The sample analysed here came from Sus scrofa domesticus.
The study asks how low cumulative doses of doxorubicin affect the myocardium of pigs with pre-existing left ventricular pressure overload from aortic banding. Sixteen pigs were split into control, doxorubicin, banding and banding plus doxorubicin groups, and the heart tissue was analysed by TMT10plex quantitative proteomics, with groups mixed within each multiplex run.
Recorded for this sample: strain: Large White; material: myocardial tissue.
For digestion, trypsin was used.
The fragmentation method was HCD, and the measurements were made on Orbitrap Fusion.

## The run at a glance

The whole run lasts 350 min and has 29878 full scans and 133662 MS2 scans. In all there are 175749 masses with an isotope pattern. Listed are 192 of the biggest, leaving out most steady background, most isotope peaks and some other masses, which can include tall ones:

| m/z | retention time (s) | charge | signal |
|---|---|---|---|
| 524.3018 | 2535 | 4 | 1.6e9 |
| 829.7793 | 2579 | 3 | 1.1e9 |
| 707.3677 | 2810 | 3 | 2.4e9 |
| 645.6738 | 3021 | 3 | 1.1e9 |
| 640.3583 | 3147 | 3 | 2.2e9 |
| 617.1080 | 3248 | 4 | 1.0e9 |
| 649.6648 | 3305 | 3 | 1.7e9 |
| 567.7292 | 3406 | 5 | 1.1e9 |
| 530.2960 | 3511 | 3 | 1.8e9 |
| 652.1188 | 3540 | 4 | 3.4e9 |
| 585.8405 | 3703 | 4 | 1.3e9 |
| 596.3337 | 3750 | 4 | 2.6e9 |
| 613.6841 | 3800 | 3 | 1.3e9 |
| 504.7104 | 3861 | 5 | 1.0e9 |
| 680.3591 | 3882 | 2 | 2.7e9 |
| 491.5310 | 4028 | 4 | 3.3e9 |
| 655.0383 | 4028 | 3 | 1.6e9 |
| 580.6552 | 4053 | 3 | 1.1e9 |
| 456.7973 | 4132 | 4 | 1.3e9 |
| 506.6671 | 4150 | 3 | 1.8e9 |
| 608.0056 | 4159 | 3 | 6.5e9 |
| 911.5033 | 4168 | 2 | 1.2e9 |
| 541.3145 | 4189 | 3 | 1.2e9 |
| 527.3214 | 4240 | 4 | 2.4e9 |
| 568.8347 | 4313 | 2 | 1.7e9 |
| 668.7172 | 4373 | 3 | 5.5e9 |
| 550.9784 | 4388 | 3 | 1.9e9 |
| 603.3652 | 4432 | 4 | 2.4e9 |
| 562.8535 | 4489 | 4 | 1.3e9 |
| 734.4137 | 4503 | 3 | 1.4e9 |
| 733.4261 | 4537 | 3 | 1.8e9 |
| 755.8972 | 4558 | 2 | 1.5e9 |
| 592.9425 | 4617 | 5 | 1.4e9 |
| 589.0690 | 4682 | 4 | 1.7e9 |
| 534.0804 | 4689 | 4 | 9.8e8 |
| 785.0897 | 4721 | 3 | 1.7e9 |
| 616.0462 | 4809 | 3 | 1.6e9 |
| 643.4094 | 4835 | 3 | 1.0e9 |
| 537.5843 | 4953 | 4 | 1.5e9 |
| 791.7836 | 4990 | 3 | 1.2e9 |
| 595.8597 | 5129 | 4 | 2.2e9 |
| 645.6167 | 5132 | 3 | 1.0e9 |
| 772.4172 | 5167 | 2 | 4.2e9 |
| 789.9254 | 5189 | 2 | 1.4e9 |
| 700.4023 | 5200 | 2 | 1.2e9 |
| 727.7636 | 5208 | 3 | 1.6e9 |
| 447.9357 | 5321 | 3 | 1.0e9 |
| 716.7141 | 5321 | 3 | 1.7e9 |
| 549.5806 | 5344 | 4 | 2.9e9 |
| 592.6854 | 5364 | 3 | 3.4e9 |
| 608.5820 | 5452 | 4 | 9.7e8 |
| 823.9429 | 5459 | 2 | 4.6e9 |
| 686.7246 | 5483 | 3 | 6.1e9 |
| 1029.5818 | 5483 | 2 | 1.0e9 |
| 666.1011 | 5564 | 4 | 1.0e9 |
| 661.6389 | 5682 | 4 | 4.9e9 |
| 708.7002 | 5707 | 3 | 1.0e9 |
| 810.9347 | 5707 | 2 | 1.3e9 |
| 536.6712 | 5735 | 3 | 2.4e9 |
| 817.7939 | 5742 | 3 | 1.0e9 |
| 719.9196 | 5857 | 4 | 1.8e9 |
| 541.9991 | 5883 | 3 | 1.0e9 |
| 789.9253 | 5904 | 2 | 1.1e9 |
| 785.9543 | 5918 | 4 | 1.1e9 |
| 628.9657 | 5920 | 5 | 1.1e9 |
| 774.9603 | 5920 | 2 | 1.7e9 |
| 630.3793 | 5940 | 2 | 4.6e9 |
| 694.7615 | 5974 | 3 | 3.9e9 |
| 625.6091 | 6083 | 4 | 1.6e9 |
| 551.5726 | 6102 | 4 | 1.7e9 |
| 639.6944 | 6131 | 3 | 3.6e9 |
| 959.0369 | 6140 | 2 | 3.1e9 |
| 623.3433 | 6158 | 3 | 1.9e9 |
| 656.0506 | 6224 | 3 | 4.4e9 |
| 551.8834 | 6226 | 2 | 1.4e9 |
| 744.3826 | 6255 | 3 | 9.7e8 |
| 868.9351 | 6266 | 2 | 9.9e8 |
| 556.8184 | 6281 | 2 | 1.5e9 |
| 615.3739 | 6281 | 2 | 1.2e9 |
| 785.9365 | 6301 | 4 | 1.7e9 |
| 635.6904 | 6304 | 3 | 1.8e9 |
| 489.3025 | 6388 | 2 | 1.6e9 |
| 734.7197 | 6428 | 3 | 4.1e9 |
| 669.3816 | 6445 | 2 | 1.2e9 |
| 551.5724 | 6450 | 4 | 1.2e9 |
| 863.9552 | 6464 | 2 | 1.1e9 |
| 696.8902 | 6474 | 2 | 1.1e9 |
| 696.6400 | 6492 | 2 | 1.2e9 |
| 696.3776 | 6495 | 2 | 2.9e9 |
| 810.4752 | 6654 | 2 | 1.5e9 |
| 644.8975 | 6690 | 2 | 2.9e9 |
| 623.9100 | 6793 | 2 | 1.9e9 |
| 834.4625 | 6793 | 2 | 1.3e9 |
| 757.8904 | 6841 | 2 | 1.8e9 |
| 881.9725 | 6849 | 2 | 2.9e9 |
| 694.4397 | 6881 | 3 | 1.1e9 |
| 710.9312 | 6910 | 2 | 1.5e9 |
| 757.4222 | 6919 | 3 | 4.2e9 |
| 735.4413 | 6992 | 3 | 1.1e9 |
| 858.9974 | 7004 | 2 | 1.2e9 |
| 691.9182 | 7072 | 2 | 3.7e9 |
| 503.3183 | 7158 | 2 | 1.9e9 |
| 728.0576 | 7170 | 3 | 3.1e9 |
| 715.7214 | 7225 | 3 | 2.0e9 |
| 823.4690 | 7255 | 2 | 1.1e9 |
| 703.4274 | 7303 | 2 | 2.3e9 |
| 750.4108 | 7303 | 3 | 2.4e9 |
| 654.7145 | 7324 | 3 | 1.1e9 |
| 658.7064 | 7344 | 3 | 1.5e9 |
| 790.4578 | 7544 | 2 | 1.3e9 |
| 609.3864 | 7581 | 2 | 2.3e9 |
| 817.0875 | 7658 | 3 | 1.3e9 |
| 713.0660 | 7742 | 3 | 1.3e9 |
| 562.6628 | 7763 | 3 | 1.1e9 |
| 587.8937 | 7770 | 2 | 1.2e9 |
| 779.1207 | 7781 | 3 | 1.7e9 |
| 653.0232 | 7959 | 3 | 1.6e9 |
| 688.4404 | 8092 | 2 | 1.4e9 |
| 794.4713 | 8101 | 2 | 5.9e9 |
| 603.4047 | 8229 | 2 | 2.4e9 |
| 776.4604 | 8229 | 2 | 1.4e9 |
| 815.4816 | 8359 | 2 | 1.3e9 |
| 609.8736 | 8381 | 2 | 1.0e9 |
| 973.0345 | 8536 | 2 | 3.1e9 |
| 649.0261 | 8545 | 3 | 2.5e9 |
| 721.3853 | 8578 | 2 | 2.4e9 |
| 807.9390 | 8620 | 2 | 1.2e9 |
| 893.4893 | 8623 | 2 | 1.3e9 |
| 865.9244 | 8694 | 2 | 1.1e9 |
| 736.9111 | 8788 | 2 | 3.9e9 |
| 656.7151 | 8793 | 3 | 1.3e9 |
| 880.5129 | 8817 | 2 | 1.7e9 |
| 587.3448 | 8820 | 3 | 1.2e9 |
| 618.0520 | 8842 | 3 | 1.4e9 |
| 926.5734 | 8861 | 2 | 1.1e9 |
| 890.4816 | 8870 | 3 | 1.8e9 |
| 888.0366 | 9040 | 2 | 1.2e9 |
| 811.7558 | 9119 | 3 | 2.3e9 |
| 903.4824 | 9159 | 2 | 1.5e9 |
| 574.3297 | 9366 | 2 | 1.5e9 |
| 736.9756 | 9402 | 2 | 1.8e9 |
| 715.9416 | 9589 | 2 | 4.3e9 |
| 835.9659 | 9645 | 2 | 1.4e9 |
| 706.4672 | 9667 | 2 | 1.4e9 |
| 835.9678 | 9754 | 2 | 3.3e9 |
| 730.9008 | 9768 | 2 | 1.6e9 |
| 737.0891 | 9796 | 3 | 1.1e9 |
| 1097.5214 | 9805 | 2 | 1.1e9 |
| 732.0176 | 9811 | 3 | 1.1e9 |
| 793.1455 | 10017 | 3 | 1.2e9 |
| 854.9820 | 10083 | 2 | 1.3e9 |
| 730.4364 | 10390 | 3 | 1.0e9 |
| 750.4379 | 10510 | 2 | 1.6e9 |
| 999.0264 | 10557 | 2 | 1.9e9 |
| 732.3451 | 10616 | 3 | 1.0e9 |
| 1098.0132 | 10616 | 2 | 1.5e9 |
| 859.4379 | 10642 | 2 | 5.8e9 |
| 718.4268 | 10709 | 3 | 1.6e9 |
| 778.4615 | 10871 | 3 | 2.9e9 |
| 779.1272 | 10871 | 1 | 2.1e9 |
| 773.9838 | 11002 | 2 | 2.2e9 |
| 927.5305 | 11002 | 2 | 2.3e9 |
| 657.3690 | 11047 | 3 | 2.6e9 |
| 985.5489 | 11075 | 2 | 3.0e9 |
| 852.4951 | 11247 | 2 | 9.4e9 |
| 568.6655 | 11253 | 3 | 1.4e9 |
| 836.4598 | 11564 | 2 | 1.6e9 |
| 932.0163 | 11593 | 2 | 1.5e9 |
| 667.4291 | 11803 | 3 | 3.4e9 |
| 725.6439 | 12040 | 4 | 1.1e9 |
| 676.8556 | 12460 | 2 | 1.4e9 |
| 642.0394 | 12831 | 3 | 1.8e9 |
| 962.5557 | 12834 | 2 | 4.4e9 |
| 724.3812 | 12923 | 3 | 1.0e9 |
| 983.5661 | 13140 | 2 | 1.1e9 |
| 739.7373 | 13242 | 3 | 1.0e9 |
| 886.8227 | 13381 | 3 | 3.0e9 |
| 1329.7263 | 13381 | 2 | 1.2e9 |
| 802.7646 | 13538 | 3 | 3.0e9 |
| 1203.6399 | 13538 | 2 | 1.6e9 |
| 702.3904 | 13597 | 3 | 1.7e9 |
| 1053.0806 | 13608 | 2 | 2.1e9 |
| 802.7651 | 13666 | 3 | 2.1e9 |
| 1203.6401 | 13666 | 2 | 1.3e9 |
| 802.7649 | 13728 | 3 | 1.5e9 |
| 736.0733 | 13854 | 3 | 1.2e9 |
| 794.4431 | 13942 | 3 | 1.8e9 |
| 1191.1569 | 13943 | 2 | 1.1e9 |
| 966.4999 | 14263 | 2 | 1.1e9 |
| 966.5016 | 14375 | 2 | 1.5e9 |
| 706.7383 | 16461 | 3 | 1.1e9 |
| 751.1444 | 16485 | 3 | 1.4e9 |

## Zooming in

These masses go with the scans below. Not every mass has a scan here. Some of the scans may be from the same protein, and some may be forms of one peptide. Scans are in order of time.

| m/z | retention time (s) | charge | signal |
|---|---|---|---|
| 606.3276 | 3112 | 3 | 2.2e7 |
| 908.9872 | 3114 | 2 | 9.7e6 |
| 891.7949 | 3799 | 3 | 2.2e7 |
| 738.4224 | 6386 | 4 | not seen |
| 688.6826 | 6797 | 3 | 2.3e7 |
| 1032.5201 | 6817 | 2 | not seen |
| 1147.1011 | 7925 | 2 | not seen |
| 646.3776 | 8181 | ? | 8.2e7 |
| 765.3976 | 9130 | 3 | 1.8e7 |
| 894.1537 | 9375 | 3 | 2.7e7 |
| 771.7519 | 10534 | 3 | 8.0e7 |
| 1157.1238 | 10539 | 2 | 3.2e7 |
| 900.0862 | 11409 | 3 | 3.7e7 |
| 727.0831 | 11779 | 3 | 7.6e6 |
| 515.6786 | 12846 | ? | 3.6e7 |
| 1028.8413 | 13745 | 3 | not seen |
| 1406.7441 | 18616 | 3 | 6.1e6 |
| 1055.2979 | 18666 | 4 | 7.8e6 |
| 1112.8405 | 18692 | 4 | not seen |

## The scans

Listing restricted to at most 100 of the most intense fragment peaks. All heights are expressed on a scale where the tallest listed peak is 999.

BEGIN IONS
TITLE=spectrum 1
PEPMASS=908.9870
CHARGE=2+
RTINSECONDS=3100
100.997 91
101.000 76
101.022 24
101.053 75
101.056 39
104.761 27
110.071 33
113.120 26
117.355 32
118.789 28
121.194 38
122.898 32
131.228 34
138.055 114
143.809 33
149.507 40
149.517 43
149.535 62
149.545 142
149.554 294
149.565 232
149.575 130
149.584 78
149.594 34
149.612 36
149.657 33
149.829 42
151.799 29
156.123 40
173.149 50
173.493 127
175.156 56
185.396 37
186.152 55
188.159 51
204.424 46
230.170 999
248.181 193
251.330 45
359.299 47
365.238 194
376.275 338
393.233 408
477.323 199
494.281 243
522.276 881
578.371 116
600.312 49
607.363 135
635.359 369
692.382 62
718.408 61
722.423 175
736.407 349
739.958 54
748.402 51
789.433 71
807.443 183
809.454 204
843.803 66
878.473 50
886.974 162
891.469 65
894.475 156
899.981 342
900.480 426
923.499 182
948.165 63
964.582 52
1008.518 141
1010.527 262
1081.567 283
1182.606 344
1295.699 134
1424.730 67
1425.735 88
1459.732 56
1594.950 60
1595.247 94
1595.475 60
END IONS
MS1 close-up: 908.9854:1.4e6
Proposed sequence: [TMT6plex]-YEITASNSSGTTK[TMT6plex] 99%
From: Titin (A0A8D1CN76)
Fragment annotation: 230.170: tag ion, 365.238: a1+, 376.275: y1+, 393.233: b1+, 477.323: y2+, 494.281: a2+, 522.276: b2+, 578.371: y3+, 607.363: a3+, 635.359: b3+, 722.423: y5+, 736.407: b4+, 789.433: b5-H2O+, 807.443: b5+, 809.454: y6+, 894.475: b6+, 899.981: parent-H2O++, 900.480: parent-NH3++, 923.499: y7+, 1008.518: b7+, 1010.527: y8+, 1081.567: y9+, 1295.699: y11+, 1424.730: y12+, 1425.735: y12+ isotope

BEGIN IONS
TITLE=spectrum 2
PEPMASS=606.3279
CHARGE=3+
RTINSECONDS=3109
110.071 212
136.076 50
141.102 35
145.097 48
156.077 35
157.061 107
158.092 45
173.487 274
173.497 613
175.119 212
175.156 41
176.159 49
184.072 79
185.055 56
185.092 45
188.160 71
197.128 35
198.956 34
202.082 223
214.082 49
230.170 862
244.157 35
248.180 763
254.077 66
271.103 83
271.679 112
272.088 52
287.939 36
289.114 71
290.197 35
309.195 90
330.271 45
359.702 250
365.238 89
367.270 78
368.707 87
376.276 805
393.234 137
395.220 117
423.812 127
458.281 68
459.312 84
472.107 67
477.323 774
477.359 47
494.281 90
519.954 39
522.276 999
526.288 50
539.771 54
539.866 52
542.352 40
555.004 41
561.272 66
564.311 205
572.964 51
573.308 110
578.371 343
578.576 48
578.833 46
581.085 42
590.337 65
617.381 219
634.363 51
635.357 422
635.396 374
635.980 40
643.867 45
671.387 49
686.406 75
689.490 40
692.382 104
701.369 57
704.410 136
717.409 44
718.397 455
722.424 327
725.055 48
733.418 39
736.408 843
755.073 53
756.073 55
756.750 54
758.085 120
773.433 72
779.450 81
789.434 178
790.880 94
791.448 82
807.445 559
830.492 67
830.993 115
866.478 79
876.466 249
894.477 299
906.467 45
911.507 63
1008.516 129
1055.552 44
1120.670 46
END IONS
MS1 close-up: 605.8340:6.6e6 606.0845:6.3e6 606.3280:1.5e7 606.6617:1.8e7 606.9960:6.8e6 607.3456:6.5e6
Same neutral mass as scan 1, in a different charge state and at about the same time. Shared peaks include scan 1's b4+, b5+, b6+, b7+, y1+, y2+, y3+ and y5+.
Proposed sequence: [TMT6plex]-YEITASNSSGTTK[TMT6plex] 99%
From: Titin (A0A8D1CN76)
Fragment annotation: 136.076: immonium Y, 184.072: internal SN-H2O, 202.082: internal SN, 230.170: tag ion, 271.103: internal SNS-H2O, 289.114: internal SNS, 309.195: y4-H2O++, 365.238: a1+, 376.276: y1+, 393.234: b1+, 459.312: y2-H2O+, 477.323: y2+, 494.281: a2+, 522.276: b2+, 578.371: y3+, 617.381: y4-H2O+, 635.357: b3+, 635.396: y4+, 704.410: y5-H2O+, 718.397: b4-H2O+, 722.424: y5+, 736.408: b4+, 779.450: a5+, 789.434: b5-H2O+, 791.448: y6-H2O+, 807.445: b5+, 866.478: a6+, 876.466: b6-H2O+, 894.477: b6+, 906.467: y7-NH3+, 1008.516: b7+

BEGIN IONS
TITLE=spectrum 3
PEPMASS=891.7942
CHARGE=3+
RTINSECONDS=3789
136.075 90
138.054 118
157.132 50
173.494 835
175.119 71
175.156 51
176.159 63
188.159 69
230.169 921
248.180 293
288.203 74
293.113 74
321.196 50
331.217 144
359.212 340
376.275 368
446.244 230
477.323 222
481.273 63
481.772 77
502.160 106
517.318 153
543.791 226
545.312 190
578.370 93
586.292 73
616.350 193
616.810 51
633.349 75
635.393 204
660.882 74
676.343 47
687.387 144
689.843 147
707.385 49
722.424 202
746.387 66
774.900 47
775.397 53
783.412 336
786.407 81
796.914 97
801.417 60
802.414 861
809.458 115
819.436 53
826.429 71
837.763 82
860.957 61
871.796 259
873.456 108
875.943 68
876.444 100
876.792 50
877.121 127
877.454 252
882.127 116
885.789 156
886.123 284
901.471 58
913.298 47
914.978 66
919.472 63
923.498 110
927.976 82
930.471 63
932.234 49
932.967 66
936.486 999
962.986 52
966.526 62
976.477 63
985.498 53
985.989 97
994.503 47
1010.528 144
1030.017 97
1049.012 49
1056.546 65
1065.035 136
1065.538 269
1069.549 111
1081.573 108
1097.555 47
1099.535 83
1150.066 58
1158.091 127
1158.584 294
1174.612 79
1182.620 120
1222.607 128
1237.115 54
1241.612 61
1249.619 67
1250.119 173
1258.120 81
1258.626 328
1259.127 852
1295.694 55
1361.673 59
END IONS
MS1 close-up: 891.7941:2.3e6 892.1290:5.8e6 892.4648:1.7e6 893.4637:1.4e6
Compared with scan 2, this peptide measures about 856.40 Da heavier. The peaks in common include scan 2's y1+, y2+, y3+, y4+ and y5+.
Proposed sequence: [TMT6plex]-ESVAADAGRYEITASNSSGTTK[TMT6plex] 99%
From: Titin (A0A8D1CN76)
Fragment annotation: 136.075: immonium Y, 230.169: tag ion, 293.113: internal YE, 331.217: a1+, 359.212: b1+, 376.275: y1+, 446.244: b2+, 477.323: y2+, 517.318: a3+, 543.791: b9++, 545.312: b3+, 578.370: y3+, 616.350: b4+, 616.810: b10-NH3++, 635.393: y4+, 687.387: b5+, 689.843: b11++, 722.424: y5+, 746.387: b12++, 796.914: b13++, 802.414: b6+, 809.458: y6+, 873.456: b7+, 875.943: b15++, 876.444: b15++ isotope, 885.789: parent-H2O+++, 886.123: parent-NH3+++, 923.498: y7+, 927.976: y16-NH3++, 930.471: b8+, 932.967: b16++, 936.486: y16++, 976.477: b17++, 1010.528: y8+, 1065.035: y19++, 1065.538: y19++ isotope, 1069.549: b9-NH3+, 1081.573: y9+, 1158.091: y21++, 1158.584: y21++ isotope, 1182.620: y10+, 1295.694: y11+

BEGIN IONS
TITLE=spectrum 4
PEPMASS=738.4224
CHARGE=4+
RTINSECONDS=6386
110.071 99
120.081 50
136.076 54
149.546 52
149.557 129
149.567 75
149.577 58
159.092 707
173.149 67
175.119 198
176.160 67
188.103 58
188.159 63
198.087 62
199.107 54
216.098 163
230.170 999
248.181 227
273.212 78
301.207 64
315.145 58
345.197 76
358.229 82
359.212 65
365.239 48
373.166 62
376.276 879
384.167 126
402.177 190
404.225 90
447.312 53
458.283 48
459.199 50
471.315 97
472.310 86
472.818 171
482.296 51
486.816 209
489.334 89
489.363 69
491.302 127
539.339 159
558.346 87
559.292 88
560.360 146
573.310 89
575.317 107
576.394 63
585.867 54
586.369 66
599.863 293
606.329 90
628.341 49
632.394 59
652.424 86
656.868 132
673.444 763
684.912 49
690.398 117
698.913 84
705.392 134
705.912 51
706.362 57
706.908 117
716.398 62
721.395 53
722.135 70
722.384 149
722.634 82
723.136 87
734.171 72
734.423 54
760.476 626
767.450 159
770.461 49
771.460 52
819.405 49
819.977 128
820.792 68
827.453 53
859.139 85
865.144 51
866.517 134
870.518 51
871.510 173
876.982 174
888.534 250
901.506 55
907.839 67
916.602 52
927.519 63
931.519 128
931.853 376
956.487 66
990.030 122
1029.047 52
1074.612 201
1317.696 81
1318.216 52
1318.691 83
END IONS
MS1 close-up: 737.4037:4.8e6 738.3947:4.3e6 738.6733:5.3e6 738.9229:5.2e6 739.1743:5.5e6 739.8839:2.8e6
Proposed sequence: [TMT6plex]-AGISGK[TMT6plex]PEPTIEWYK[TMT6plex]DDK[TMT6plex] 99%
From: Titin (A0A8D1CN76)
Fragment annotation: 136.076: immonium Y, 159.092: immonium W, 230.170: tag ion, 273.212: a1+, 301.207: b1+, 358.229: b2+, 376.276: y1+, 471.315: b3+, 482.296: y4++, 486.816: b6++, 491.302: y2+, 558.346: b4+, 599.863: b8++, 606.329: y3+, 656.868: y6++, 690.398: b10-NH3++, 698.913: b10++, 721.395: y7++, 734.171: parent-NH3++++, 734.423: parent-NH3++++ isotope, 819.977: b12++, 820.792: b16+++, 827.453: y15+++, 859.139: b17+++, 876.982: y10++, 990.030: y12++

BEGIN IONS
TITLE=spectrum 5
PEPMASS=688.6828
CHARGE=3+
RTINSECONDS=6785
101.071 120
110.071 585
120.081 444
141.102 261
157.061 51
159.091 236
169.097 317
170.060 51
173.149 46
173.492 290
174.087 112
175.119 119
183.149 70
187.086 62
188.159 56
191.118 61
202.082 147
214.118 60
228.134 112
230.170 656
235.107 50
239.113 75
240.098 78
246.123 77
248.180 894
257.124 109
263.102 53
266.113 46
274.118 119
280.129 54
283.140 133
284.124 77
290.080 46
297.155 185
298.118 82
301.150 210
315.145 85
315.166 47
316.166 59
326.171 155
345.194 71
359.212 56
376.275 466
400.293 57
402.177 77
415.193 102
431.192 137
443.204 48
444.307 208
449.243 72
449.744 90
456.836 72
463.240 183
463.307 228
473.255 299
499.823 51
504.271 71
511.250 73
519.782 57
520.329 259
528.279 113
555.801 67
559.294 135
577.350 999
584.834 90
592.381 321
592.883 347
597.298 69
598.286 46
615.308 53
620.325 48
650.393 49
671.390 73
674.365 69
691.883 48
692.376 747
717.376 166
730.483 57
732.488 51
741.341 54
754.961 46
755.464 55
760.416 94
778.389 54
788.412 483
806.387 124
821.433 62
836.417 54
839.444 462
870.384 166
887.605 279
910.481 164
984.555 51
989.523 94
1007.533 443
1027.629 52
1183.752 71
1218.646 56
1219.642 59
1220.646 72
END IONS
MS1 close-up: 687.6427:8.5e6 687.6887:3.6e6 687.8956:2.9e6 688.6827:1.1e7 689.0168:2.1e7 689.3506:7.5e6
Proposed sequence: NSVNLSWQQPAFDGGSK[TMT6plex] 99%
From: Titin (A0A8D1CN76)
Fragment annotation: 101.071: immonium Q, 120.081: immonium F, 159.091: immonium W, 174.087: a2+, 202.082: b2+, 230.170: tag ion, 283.140: b3-H2O+, 284.124: b3-NH3+, 297.155: internal QPA, 301.150: b3+, 315.166: internal NLS, 316.166: internal PAF, 376.275: y1+, 402.177: internal SWQ, 415.193: b4+, 431.192: internal PAFD, 443.204: internal WQQ, 463.307: y2+, 504.271: y8++, 511.250: b5-NH3+, 520.329: y3+, 528.279: b5+, 559.294: y9-H2O++, 577.350: y4+, 597.298: b6-H2O+, 598.286: b6-NH3+, 615.308: b6+, 674.365: y5-H2O+, 692.376: y5+, 821.433: y6-H2O+, 839.444: y6+, 910.481: y7+, 989.523: y8-H2O+, 1007.533: y8+

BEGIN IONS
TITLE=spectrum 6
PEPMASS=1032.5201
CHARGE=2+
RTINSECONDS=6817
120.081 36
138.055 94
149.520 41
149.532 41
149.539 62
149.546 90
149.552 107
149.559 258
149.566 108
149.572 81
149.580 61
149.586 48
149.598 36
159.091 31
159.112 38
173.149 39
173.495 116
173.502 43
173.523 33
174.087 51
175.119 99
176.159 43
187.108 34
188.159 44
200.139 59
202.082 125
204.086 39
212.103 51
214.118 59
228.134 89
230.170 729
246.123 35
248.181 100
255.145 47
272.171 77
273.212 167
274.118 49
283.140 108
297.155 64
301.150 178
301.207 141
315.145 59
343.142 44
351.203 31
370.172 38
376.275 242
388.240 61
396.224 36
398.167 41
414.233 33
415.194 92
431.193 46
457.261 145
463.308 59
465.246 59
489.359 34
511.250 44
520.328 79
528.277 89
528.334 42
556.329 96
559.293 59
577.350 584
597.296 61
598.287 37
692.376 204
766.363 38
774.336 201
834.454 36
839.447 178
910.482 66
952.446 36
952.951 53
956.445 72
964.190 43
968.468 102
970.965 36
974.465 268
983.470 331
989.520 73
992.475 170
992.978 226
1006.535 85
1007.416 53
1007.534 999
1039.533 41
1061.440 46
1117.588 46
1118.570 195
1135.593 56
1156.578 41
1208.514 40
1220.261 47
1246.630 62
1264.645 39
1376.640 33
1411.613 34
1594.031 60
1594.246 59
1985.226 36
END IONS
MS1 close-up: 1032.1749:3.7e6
The same neutral mass as scan 5, in a different charge state. Shared peaks include scan 5's y1+, y2+, y3+, y4+, y5+, y6+, y7+ and y8+.
Proposed sequence: NSVNLSWQQPAFDGGSK[TMT6plex] 99%
From: Titin (A0A8D1CN76)
Fragment annotation: 120.081: immonium F, 159.091: immonium W, 174.087: a2+, 202.082: b2+, 230.170: tag ion, 283.140: b3-H2O+, 297.155: internal QPA, 301.150: b3+, 376.275: y1+, 398.167: b4-NH3+, 414.233: internal SVNL, 415.194: b4+, 431.193: internal PAFD, 463.308: y2+, 511.250: b5-NH3+, 520.328: y3+, 528.277: b5+, 559.293: y9-H2O++, 577.350: y4+, 597.296: b6-H2O+, 598.287: b6-NH3+, 692.376: y5+, 839.447: y6+, 910.482: y7+, 989.520: y8-H2O+, 1007.534: y8+, 1117.588: y9-H2O+, 1118.570: y9-NH3+, 1135.593: y9+, 1246.630: y10-NH3+

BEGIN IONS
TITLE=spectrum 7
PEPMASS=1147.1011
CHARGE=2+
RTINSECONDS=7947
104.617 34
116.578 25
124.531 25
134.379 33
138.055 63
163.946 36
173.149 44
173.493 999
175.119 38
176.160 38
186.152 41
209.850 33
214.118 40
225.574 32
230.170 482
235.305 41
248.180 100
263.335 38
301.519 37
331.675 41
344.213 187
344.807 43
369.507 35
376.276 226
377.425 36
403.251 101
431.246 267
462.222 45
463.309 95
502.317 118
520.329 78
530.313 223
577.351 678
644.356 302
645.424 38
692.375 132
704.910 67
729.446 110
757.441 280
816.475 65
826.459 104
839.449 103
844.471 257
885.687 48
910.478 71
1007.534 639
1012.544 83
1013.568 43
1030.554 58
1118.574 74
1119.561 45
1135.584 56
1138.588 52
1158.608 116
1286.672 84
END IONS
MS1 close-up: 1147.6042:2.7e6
Compared with scan 5, this peptide measures about 229.16 Da heavier. Shared peaks include that scan's y1+, y2+, y3+, y4+, y5+, y6+, y7+ and y8+. Moved by the same mass: scan 5's b2+ to 431.246, b3+ to 530.313, b4+ to 644.356, b5+ to 757.441, b6+ to 844.471.
Proposed sequence: [TMT6plex]-NSVNLSWQQPAFDGGSK[TMT6plex] 99%
From: Titin (A0A8D1CN76)
Fragment annotation: 214.118: internal VN, 230.170: tag ion, 344.213: b1+, 376.276: y1+, 403.251: a2+, 431.246: b2+, 463.309: y2+, 502.317: a3+, 520.329: y3+, 530.313: b3+, 577.351: y4+, 644.356: b4+, 692.375: y5+, 729.446: a5+, 757.441: b5+, 816.475: a6+, 826.459: b6-H2O+, 839.449: y6+, 844.471: b6+, 910.478: y7+, 1007.534: y8+, 1012.544: b7-H2O+, 1030.554: b7+, 1118.574: y9-NH3+, 1135.584: y9+, 1138.588: parent-NH3++, 1158.608: b8+, 1286.672: b9+

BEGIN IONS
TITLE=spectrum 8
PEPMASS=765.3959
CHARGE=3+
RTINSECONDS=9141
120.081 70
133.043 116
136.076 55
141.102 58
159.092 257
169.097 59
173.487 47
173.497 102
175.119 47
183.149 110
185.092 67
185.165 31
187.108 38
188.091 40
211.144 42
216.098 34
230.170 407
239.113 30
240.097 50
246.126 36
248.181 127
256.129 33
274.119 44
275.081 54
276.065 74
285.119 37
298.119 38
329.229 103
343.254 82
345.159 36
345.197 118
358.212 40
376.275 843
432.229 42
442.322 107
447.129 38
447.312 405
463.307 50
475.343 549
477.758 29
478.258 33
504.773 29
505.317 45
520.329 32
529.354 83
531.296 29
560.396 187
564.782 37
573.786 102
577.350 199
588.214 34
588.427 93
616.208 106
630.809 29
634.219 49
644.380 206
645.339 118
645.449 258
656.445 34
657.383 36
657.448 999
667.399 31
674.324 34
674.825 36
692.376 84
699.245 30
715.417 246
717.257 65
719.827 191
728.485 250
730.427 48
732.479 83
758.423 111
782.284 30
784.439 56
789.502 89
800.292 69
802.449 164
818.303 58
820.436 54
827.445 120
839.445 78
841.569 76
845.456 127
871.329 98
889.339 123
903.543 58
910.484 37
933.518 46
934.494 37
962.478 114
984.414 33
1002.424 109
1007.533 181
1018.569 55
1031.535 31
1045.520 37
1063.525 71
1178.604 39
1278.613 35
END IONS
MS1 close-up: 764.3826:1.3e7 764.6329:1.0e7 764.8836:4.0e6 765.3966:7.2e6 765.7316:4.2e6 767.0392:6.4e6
Relative to scan 7, this peptide measures about 0.98 Da heavier. The peaks in common include that scan's y1+, y2+, y3+, y4+, y5+, y6+, y7+ and y8+. Moved by the same mass: scan 7's b1+ to 345.197, b2+ to 432.229, b3+ to 531.296, b4+ to 645.339, b5+ to 758.423.
Proposed sequence: [TMT6plex]-N[Deamidated]SVNLSWQQPAFDGGSK[TMT6plex] 99%
From: Titin (A0A8D1CN76)
Fragment annotation: 120.081: immonium F, 159.092: immonium W, 230.170: tag ion, 345.197: b1+, 376.275: y1+, 432.229: b2+, 463.307: y2+, 520.329: y3+, 531.296: b3+, 577.350: y4+, 645.339: b4+, 692.376: y5+, 730.427: a5+, 758.423: b5+, 827.445: b6-H2O+, 839.445: y6+, 845.456: b6+, 910.484: y7+, 1007.533: y8+, 1031.535: b7+

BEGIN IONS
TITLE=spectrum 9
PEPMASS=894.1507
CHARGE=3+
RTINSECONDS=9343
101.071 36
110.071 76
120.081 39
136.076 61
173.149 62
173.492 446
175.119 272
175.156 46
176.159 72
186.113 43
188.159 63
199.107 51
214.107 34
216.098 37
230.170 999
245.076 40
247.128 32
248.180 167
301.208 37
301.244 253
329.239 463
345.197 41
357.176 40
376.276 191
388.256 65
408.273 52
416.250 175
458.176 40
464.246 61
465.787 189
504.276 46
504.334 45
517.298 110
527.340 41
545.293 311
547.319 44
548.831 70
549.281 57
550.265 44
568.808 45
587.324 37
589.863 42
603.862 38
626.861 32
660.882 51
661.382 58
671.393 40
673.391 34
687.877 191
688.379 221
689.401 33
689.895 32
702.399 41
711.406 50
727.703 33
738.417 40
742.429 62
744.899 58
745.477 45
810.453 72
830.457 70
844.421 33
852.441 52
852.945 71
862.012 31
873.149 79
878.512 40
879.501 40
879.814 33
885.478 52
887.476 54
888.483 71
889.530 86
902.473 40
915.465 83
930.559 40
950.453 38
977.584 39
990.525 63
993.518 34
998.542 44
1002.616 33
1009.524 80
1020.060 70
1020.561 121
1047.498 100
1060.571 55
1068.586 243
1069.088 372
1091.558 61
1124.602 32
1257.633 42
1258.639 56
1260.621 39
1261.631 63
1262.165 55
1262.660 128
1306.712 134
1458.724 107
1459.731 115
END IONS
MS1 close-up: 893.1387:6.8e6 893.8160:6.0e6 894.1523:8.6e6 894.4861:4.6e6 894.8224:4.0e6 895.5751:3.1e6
Proposed sequence: [TMT6plex]-WEPPK[TMT6plex]YDGGSQVTNYIVLR 99%
From: Titin (A0A8D1CN76)
Fragment annotation: 101.071: immonium Q, 136.076: immonium Y, 175.119: y1+, 230.170: tag ion, 388.256: a1+, 416.250: b1+, 517.298: a2+, 545.293: b2+, 548.831: b5++, 687.877: b7++, 688.379: b7++ isotope, 744.899: b9++, 830.457: internal PPK[TMT6plex]YD, 852.441: b11++, 852.945: b11++ isotope, 878.512: y7+, 887.476: internal PPK[TMT6plex]YDG, 888.483: parent-NH3+++, 977.584: y8+, 1009.524: b14++, 1020.060: y16++, 1020.561: y16++ isotope, 1068.586: y17++, 1069.088: y17++ isotope, 1124.602: y18-NH3++, 1306.712: y12+

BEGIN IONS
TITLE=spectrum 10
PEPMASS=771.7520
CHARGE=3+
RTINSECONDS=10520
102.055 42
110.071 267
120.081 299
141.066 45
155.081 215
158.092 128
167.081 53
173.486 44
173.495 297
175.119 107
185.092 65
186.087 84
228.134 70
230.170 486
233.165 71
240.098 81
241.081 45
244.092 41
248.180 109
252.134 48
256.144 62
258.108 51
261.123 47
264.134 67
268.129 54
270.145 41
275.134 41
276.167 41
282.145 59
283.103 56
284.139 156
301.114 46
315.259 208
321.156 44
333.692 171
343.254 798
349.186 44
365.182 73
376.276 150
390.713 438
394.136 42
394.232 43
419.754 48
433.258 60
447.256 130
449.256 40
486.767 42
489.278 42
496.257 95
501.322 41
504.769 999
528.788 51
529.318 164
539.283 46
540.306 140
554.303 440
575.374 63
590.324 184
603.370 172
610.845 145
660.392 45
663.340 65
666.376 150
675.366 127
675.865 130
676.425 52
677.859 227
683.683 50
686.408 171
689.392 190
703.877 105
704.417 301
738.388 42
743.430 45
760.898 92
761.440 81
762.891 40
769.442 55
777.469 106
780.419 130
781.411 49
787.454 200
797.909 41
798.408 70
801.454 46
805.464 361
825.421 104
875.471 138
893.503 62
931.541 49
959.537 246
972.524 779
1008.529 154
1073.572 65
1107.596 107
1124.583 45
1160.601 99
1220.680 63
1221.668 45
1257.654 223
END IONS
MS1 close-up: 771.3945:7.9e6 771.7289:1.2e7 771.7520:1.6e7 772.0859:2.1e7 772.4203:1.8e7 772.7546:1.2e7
Proposed sequence: [TMT6plex]-LPYTTPGPPSTPWVTNVTR 99%
From: Titin (A0A8D1CN76)
Fragment annotation: 158.092: y1-NH3+, 175.119: y1+, 230.170: tag ion, 252.134: internal PGP, 264.134: internal PPS-H2O, 276.167: y2+, 282.145: internal PPS, 315.259: a1+, 343.254: b1+, 349.186: internal PGPP, 486.767: y8++, 489.278: y4+, 575.374: a3+, 590.324: y5+, 603.370: b3+, 676.425: a4+, 677.859: y12++, 686.408: b4-H2O+, 689.392: y6+, 704.417: b4+, 777.469: a5+, 787.454: b5-H2O+, 805.464: b5+, 875.471: y7+, 931.541: a7+, 959.537: b7+, 972.524: y8+, 1073.572: y9+, 1160.601: y10+, 1257.654: y11+

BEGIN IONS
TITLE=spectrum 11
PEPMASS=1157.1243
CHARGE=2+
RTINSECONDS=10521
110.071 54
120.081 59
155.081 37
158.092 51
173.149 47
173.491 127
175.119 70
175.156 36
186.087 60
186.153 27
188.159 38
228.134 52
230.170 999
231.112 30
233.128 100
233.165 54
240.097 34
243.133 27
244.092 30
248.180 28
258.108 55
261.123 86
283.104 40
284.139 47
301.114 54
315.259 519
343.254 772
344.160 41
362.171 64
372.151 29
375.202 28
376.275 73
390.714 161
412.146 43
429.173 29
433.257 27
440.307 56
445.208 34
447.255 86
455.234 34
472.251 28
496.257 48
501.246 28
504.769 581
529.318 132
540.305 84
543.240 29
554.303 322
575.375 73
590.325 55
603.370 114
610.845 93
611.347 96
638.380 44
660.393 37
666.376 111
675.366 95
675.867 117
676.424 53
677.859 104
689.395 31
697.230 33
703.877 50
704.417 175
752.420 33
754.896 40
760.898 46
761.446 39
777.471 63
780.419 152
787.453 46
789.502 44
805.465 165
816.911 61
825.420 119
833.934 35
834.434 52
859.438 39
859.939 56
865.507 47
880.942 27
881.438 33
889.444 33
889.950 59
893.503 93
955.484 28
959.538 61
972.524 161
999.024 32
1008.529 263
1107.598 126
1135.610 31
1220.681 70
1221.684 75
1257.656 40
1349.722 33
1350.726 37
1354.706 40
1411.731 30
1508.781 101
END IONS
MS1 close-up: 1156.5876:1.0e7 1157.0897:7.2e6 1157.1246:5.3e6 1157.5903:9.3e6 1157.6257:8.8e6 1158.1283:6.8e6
The same neutral mass as scan 10, at another charge and at about the same time. Shared peaks include that scan's b5+, b7+, y1+, y5+, y6+, y8+, y11+ and y12++.
Proposed sequence: [TMT6plex]-LPYTTPGPPSTPWVTNVTR 99%
From: Titin (A0A8D1CN76)
Fragment annotation: 158.092: y1-NH3+, 175.119: y1+, 230.170: tag ion, 315.259: a1+, 343.254: b1+, 344.160: internal PYT-H2O, 362.171: internal PYT, 440.307: b2+, 472.251: y4-NH3+, 501.246: internal WVTN, 575.375: a3+, 590.325: y5+, 603.370: b3+, 676.424: a4+, 677.859: y12++, 689.395: y6+, 704.417: b4+, 754.896: y14++, 777.471: a5+, 787.453: b5-H2O+, 805.465: b5+, 959.538: b7+, 972.524: y8+, 1257.656: y11+, 1354.706: y12+, 1411.731: y13+, 1508.781: y14+

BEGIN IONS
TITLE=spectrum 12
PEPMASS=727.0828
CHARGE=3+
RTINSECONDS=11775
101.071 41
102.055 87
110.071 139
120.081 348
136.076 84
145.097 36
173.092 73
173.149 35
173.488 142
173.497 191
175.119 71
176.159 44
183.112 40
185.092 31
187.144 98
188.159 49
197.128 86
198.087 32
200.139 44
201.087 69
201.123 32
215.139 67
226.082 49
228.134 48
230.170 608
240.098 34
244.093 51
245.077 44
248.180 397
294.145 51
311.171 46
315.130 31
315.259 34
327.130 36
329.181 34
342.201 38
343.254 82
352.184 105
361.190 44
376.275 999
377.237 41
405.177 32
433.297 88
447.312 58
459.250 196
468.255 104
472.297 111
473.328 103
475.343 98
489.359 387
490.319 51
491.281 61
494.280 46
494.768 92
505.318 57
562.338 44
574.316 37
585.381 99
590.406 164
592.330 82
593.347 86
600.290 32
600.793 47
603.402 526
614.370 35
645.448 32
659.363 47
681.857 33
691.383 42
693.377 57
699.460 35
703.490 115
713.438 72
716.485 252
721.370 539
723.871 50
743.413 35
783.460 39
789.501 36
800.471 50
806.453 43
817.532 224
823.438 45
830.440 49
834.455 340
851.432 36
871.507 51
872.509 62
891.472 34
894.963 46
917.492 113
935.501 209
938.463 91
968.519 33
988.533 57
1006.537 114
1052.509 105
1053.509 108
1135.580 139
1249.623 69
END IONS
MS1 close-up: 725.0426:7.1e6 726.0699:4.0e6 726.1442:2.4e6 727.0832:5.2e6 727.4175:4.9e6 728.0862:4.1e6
Proposed sequence: [TMT6plex]-FNTEITAENLTINLK[TMT6plex] 99%
From: Titin (A0A8D1CN76)
Fragment annotation: 102.055: immonium E, 120.081: immonium F, 145.097: internal TA-CO, 173.092: internal TA, 187.144: internal IT-CO, 197.128: internal IT-H2O, 200.139: internal NL-CO, 201.087: internal AE, 215.139: internal IT, 226.082: internal EN-H2O, 228.134: internal NL, 230.170: tag ion, 244.093: internal EN, 311.171: internal NLT-H2O, 315.130: internal AEN, 329.181: internal NLT, 376.275: y1+, 377.237: b1+, 489.359: y2+, 491.281: b2+, 574.316: b3-H2O+, 592.330: b3+, 603.402: y3+, 693.377: a4+, 699.460: y4-NH3+, 716.485: y4+, 721.370: b4+, 817.532: y5+, 834.455: b5+, 917.492: b6-H2O+, 935.501: b6+, 988.533: b7-H2O+, 1006.537: b7+, 1135.580: b8+, 1249.623: b9+
Further peaks fit a co-eluting peptide: [TMT6plex]-YTVETDNFSSVLTIK[TMT6plex] (3+), giving 494.280: b2+, 590.406: y3+, 593.347: b3+, 703.490: y4+, 823.438: b5+, 938.463: b6+, 1052.509: b7+

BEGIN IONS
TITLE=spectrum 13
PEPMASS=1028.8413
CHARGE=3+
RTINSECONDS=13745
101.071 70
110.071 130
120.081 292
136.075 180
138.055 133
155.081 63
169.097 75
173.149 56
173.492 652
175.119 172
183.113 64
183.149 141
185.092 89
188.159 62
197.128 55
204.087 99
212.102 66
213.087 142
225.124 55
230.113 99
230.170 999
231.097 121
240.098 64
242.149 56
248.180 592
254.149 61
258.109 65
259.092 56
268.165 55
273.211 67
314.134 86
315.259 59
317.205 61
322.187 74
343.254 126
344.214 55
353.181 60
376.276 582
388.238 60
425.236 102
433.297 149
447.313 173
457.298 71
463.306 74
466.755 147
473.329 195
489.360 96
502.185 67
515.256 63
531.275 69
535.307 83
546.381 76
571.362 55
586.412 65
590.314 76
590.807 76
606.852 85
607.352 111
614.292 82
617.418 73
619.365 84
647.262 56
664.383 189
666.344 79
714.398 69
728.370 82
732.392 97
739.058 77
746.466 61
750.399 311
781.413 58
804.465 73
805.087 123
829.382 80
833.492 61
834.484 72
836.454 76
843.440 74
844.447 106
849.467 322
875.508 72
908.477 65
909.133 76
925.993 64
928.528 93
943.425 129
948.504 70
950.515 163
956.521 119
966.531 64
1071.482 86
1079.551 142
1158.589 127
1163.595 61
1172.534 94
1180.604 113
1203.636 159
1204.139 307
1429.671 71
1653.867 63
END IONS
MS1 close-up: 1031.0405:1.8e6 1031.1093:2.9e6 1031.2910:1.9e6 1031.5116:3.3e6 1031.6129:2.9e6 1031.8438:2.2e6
Proposed sequence: [TMT6plex]-ASFTNVTETQFTVSGLTQNSQYEFR 99%
From: Titin (A0A8D1CN76)
Fragment annotation: 101.071: immonium Q, 120.081: immonium F, 136.075: immonium Y, 175.119: y1+, 230.170: tag ion, 273.211: a1+, 322.187: y2+, 388.238: b2+, 535.307: b3+, 614.292: y4+, 732.392: b5-H2O+, 750.399: b5+, 829.382: y6+, 849.467: b6+, 943.425: y7+, 950.515: b7+, 1071.482: y8+, 1079.551: b8+, 1172.534: y9+, 1180.604: b9+, 1429.671: y12+

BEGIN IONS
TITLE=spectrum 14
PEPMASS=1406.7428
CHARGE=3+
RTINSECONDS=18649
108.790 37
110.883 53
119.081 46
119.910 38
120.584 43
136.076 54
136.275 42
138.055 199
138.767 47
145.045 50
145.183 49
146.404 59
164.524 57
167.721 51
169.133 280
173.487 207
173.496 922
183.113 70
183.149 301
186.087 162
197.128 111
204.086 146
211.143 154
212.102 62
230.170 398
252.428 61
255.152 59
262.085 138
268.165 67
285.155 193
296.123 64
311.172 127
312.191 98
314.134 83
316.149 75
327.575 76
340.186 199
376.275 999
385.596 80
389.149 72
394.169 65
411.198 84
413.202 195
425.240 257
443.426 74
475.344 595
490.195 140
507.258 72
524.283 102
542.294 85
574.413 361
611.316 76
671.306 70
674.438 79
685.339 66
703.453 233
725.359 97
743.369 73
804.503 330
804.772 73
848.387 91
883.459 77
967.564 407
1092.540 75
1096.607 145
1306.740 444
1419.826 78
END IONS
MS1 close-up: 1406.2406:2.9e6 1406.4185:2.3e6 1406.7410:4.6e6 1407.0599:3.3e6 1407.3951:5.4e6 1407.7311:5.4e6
Proposed sequence: NAVGSISNPSEVVGPITC[Carbamidomethyl]IDSYGGPVIDLPLEYTEVVK[TMT6plex] 90%
From: Titin (A0A8D1CN76)
Fragment annotation: 136.076: immonium Y, 169.133: internal PV-CO, 183.149: internal PI-CO, 186.087: b2+, 197.128: internal PV, 211.143: internal PI, 212.102: internal NP, 230.170: tag ion, 262.085: internal TC[Carbamidomethyl], 268.165: internal GPI, 285.155: b3+, 296.123: internal PSE-H2O, 311.172: internal GGPV, 312.191: internal PIT, 314.134: internal PSE, 316.149: internal SEV, 340.186: internal PLE, 376.275: y1+, 389.149: internal C[Carbamidomethyl]ID, 411.198: b5-H2O+, 413.202: internal PSEV, 425.240: internal PVID, 475.344: y2+, 490.195: internal TC[Carbamidomethyl]ID, 524.283: b6-H2O+, 542.294: b6+, 574.413: y3+, 611.316: b7-H2O+, 703.453: y4+, 725.359: b8-H2O+, 743.369: b8+, 804.503: y5+, 967.564: y6+, 1096.607: y7+, 1306.740: y9+, 1419.826: y10+

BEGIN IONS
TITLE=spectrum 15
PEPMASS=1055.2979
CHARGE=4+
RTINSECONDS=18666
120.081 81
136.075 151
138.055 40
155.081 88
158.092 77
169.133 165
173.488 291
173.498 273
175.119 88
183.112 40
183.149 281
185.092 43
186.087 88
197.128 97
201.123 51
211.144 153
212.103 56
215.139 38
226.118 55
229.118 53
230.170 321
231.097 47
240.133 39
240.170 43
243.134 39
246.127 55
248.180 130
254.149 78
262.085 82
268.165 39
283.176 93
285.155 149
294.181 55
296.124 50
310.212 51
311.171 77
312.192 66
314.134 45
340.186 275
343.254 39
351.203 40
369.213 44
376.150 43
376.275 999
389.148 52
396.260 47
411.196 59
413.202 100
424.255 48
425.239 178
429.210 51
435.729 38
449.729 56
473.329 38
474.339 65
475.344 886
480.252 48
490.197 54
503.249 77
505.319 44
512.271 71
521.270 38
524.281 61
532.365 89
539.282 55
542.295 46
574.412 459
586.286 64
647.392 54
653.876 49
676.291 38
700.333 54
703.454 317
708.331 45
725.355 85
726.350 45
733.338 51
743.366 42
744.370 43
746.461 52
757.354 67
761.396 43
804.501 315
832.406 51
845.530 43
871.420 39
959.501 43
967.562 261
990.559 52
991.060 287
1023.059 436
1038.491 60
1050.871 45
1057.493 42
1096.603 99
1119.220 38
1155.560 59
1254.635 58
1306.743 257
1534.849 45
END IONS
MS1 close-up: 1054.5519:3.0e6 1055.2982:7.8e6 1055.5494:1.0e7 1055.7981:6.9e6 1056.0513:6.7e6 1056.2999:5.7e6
The same neutral mass as scan 14, in a different charge state and at about the same time. Recurring here: that scan's y1+, y2+, y3+, y4+, y5+, y6+, y7+ and y9+.
Proposed sequence: NAVGSISNPSEVVGPITC[Carbamidomethyl]IDSYGGPVIDLPLEYTEVVK[TMT6plex] 90%
From: Titin (A0A8D1CN76)
Fragment annotation: 136.075: immonium Y, 155.081: internal GP, 158.092: a2+, 169.133: internal PV-CO, 183.112: internal SI-H2O, 183.149: internal PI-CO, 185.092: internal PS, 186.087: b2+, 197.128: internal PV, 201.123: internal SI, 211.144: internal PI, 212.103: internal NP, 215.139: internal IT, 229.118: internal EV, 230.170: tag ion, 231.097: internal TE, 243.134: internal LE, 254.149: internal VGP, 262.085: internal TC[Carbamidomethyl], 268.165: internal GPI, 285.155: b3+, 294.181: internal PIT-H2O, 296.124: internal PSE-H2O, 310.212: internal PVI, 311.171: internal GGPV, 312.192: internal PIT, 314.134: internal PSE, 340.186: internal PLE, 369.213: internal GPIT, 376.275: y1+, 389.148: internal C[Carbamidomethyl]ID, 411.196: b5-H2O+, 413.202: internal PSEV, 425.239: internal PVID, 429.210: b5+, 475.344: y2+, 490.197: internal TC[Carbamidomethyl]ID, 503.249: internal PLEY, 512.271: internal PSEVV, 524.281: b6-H2O+, 542.295: b6+, 574.412: y3+, 653.876: y9++, 700.333: internal PITC[Carbamidomethyl]ID, 703.454: y4+, 725.355: b8-H2O+, 733.338: internal PLEYTE, 743.366: b8+, 804.501: y5+, 967.562: y6+, 1038.491: b11-H2O+, 1096.603: y7+, 1155.560: b12+, 1254.635: b13+, 1306.743: y9+, 1534.849: y11+

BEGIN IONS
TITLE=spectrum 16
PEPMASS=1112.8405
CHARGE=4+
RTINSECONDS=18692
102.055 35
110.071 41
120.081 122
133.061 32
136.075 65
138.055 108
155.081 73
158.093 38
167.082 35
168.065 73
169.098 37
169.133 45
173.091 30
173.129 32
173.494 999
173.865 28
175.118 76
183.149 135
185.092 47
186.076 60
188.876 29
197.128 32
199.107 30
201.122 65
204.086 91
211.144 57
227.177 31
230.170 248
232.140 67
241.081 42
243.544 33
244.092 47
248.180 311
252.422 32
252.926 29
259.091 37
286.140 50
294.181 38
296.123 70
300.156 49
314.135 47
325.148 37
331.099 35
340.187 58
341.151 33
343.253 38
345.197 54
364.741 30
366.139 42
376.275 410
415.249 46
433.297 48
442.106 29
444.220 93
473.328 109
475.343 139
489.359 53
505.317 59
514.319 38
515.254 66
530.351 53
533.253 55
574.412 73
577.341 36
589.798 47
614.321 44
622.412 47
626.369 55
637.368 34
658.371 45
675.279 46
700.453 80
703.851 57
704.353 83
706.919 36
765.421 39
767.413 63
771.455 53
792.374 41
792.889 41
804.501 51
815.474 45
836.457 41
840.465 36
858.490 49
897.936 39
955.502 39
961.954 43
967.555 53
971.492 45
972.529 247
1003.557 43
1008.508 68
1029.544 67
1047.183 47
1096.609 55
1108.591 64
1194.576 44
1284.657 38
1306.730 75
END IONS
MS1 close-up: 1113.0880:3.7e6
Proposed sequence: [TMT6plex]-NAVGSISNPSEVVGPITC[Carbamidomethyl]IDSYGGPVIDLPLEYTEVVK[TMT6plex] with an M+1 precursor 90%
From: Titin (A0A8D1CN76)
Fragment annotation: 102.055: immonium E, 136.075: immonium Y, 230.170: tag ion, 296.123: internal PSE-H2O, 314.135: internal PSE, 340.187: internal PLE, 376.275: y1+, 415.249: b2+, 475.343: y2+, 514.319: b3+, 574.412: y3+, 658.371: b5+, 771.455: b6+, 804.501: y5+, 815.474: y12-H2O++, 858.490: b7+, 955.502: b8-NH3+, 972.529: b8+, 1096.609: y7+

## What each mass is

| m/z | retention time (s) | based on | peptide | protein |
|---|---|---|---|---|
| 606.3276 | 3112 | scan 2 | [TMT6plex]-YEITASNSSGTTK[TMT6plex] | Titin (A0A8D1CN76) |
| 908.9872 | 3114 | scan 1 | [TMT6plex]-YEITASNSSGTTK[TMT6plex] | Titin (A0A8D1CN76) |
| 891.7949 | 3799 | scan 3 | [TMT6plex]-ESVAADAGRYEITASNSSGTTK[TMT6plex] | Titin (A0A8D1CN76) |
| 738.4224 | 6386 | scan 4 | [TMT6plex]-AGISGK[TMT6plex]PEPTIEWYK[TMT6plex]DDK[TMT6plex] | Titin (A0A8D1CN76) |
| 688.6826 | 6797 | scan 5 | NSVNLSWQQPAFDGGSK[TMT6plex] | Titin (A0A8D1CN76) |
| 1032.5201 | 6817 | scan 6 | NSVNLSWQQPAFDGGSK[TMT6plex] | Titin (A0A8D1CN76) |
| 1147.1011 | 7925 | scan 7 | [TMT6plex]-NSVNLSWQQPAFDGGSK[TMT6plex] | Titin (A0A8D1CN76) |
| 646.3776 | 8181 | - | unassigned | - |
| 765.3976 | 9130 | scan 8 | [TMT6plex]-N[Deamidated]SVNLSWQQPAFDGGSK[TMT6plex] | Titin (A0A8D1CN76) |
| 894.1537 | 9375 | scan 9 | [TMT6plex]-WEPPK[TMT6plex]YDGGSQVTNYIVLR | Titin (A0A8D1CN76) |
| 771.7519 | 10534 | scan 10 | [TMT6plex]-LPYTTPGPPSTPWVTNVTR | Titin (A0A8D1CN76) |
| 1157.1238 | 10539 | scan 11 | [TMT6plex]-LPYTTPGPPSTPWVTNVTR | Titin (A0A8D1CN76) |
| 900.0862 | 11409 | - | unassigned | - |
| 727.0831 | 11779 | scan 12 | [TMT6plex]-FNTEITAENLTINLK[TMT6plex] | Titin (A0A8D1CN76) |
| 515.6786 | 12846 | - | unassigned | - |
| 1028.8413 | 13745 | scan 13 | [TMT6plex]-ASFTNVTETQFTVSGLTQNSQYEFR | Titin (A0A8D1CN76) |
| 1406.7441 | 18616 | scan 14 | NAVGSISNPSEVVGPITC[Carbamidomethyl]IDSYGGPVIDLPLEYTEVVK[TMT6plex] | Titin (A0A8D1CN76) |
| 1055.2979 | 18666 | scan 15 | NAVGSISNPSEVVGPITC[Carbamidomethyl]IDSYGGPVIDLPLEYTEVVK[TMT6plex] | Titin (A0A8D1CN76) |
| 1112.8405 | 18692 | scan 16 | [TMT6plex]-NAVGSISNPSEVVGPITC[Carbamidomethyl]IDSYGGPVIDLPLEYTEVVK[TMT6plex] with an M+1 precursor | Titin (A0A8D1CN76) |

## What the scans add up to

- Scans 1, 2, 3, 4, 5, 6, 7, 8, 9, 10, 11, 12, 13, 14, 15 and 16: 9 peptides of Titin (A0A8D1CN76). These scans cover residues 20120-20156, 20188-20206, 20262-20280, 20379-20395, 20414-20438, 20443-20480 and 20491-20508 of its 27023 residues.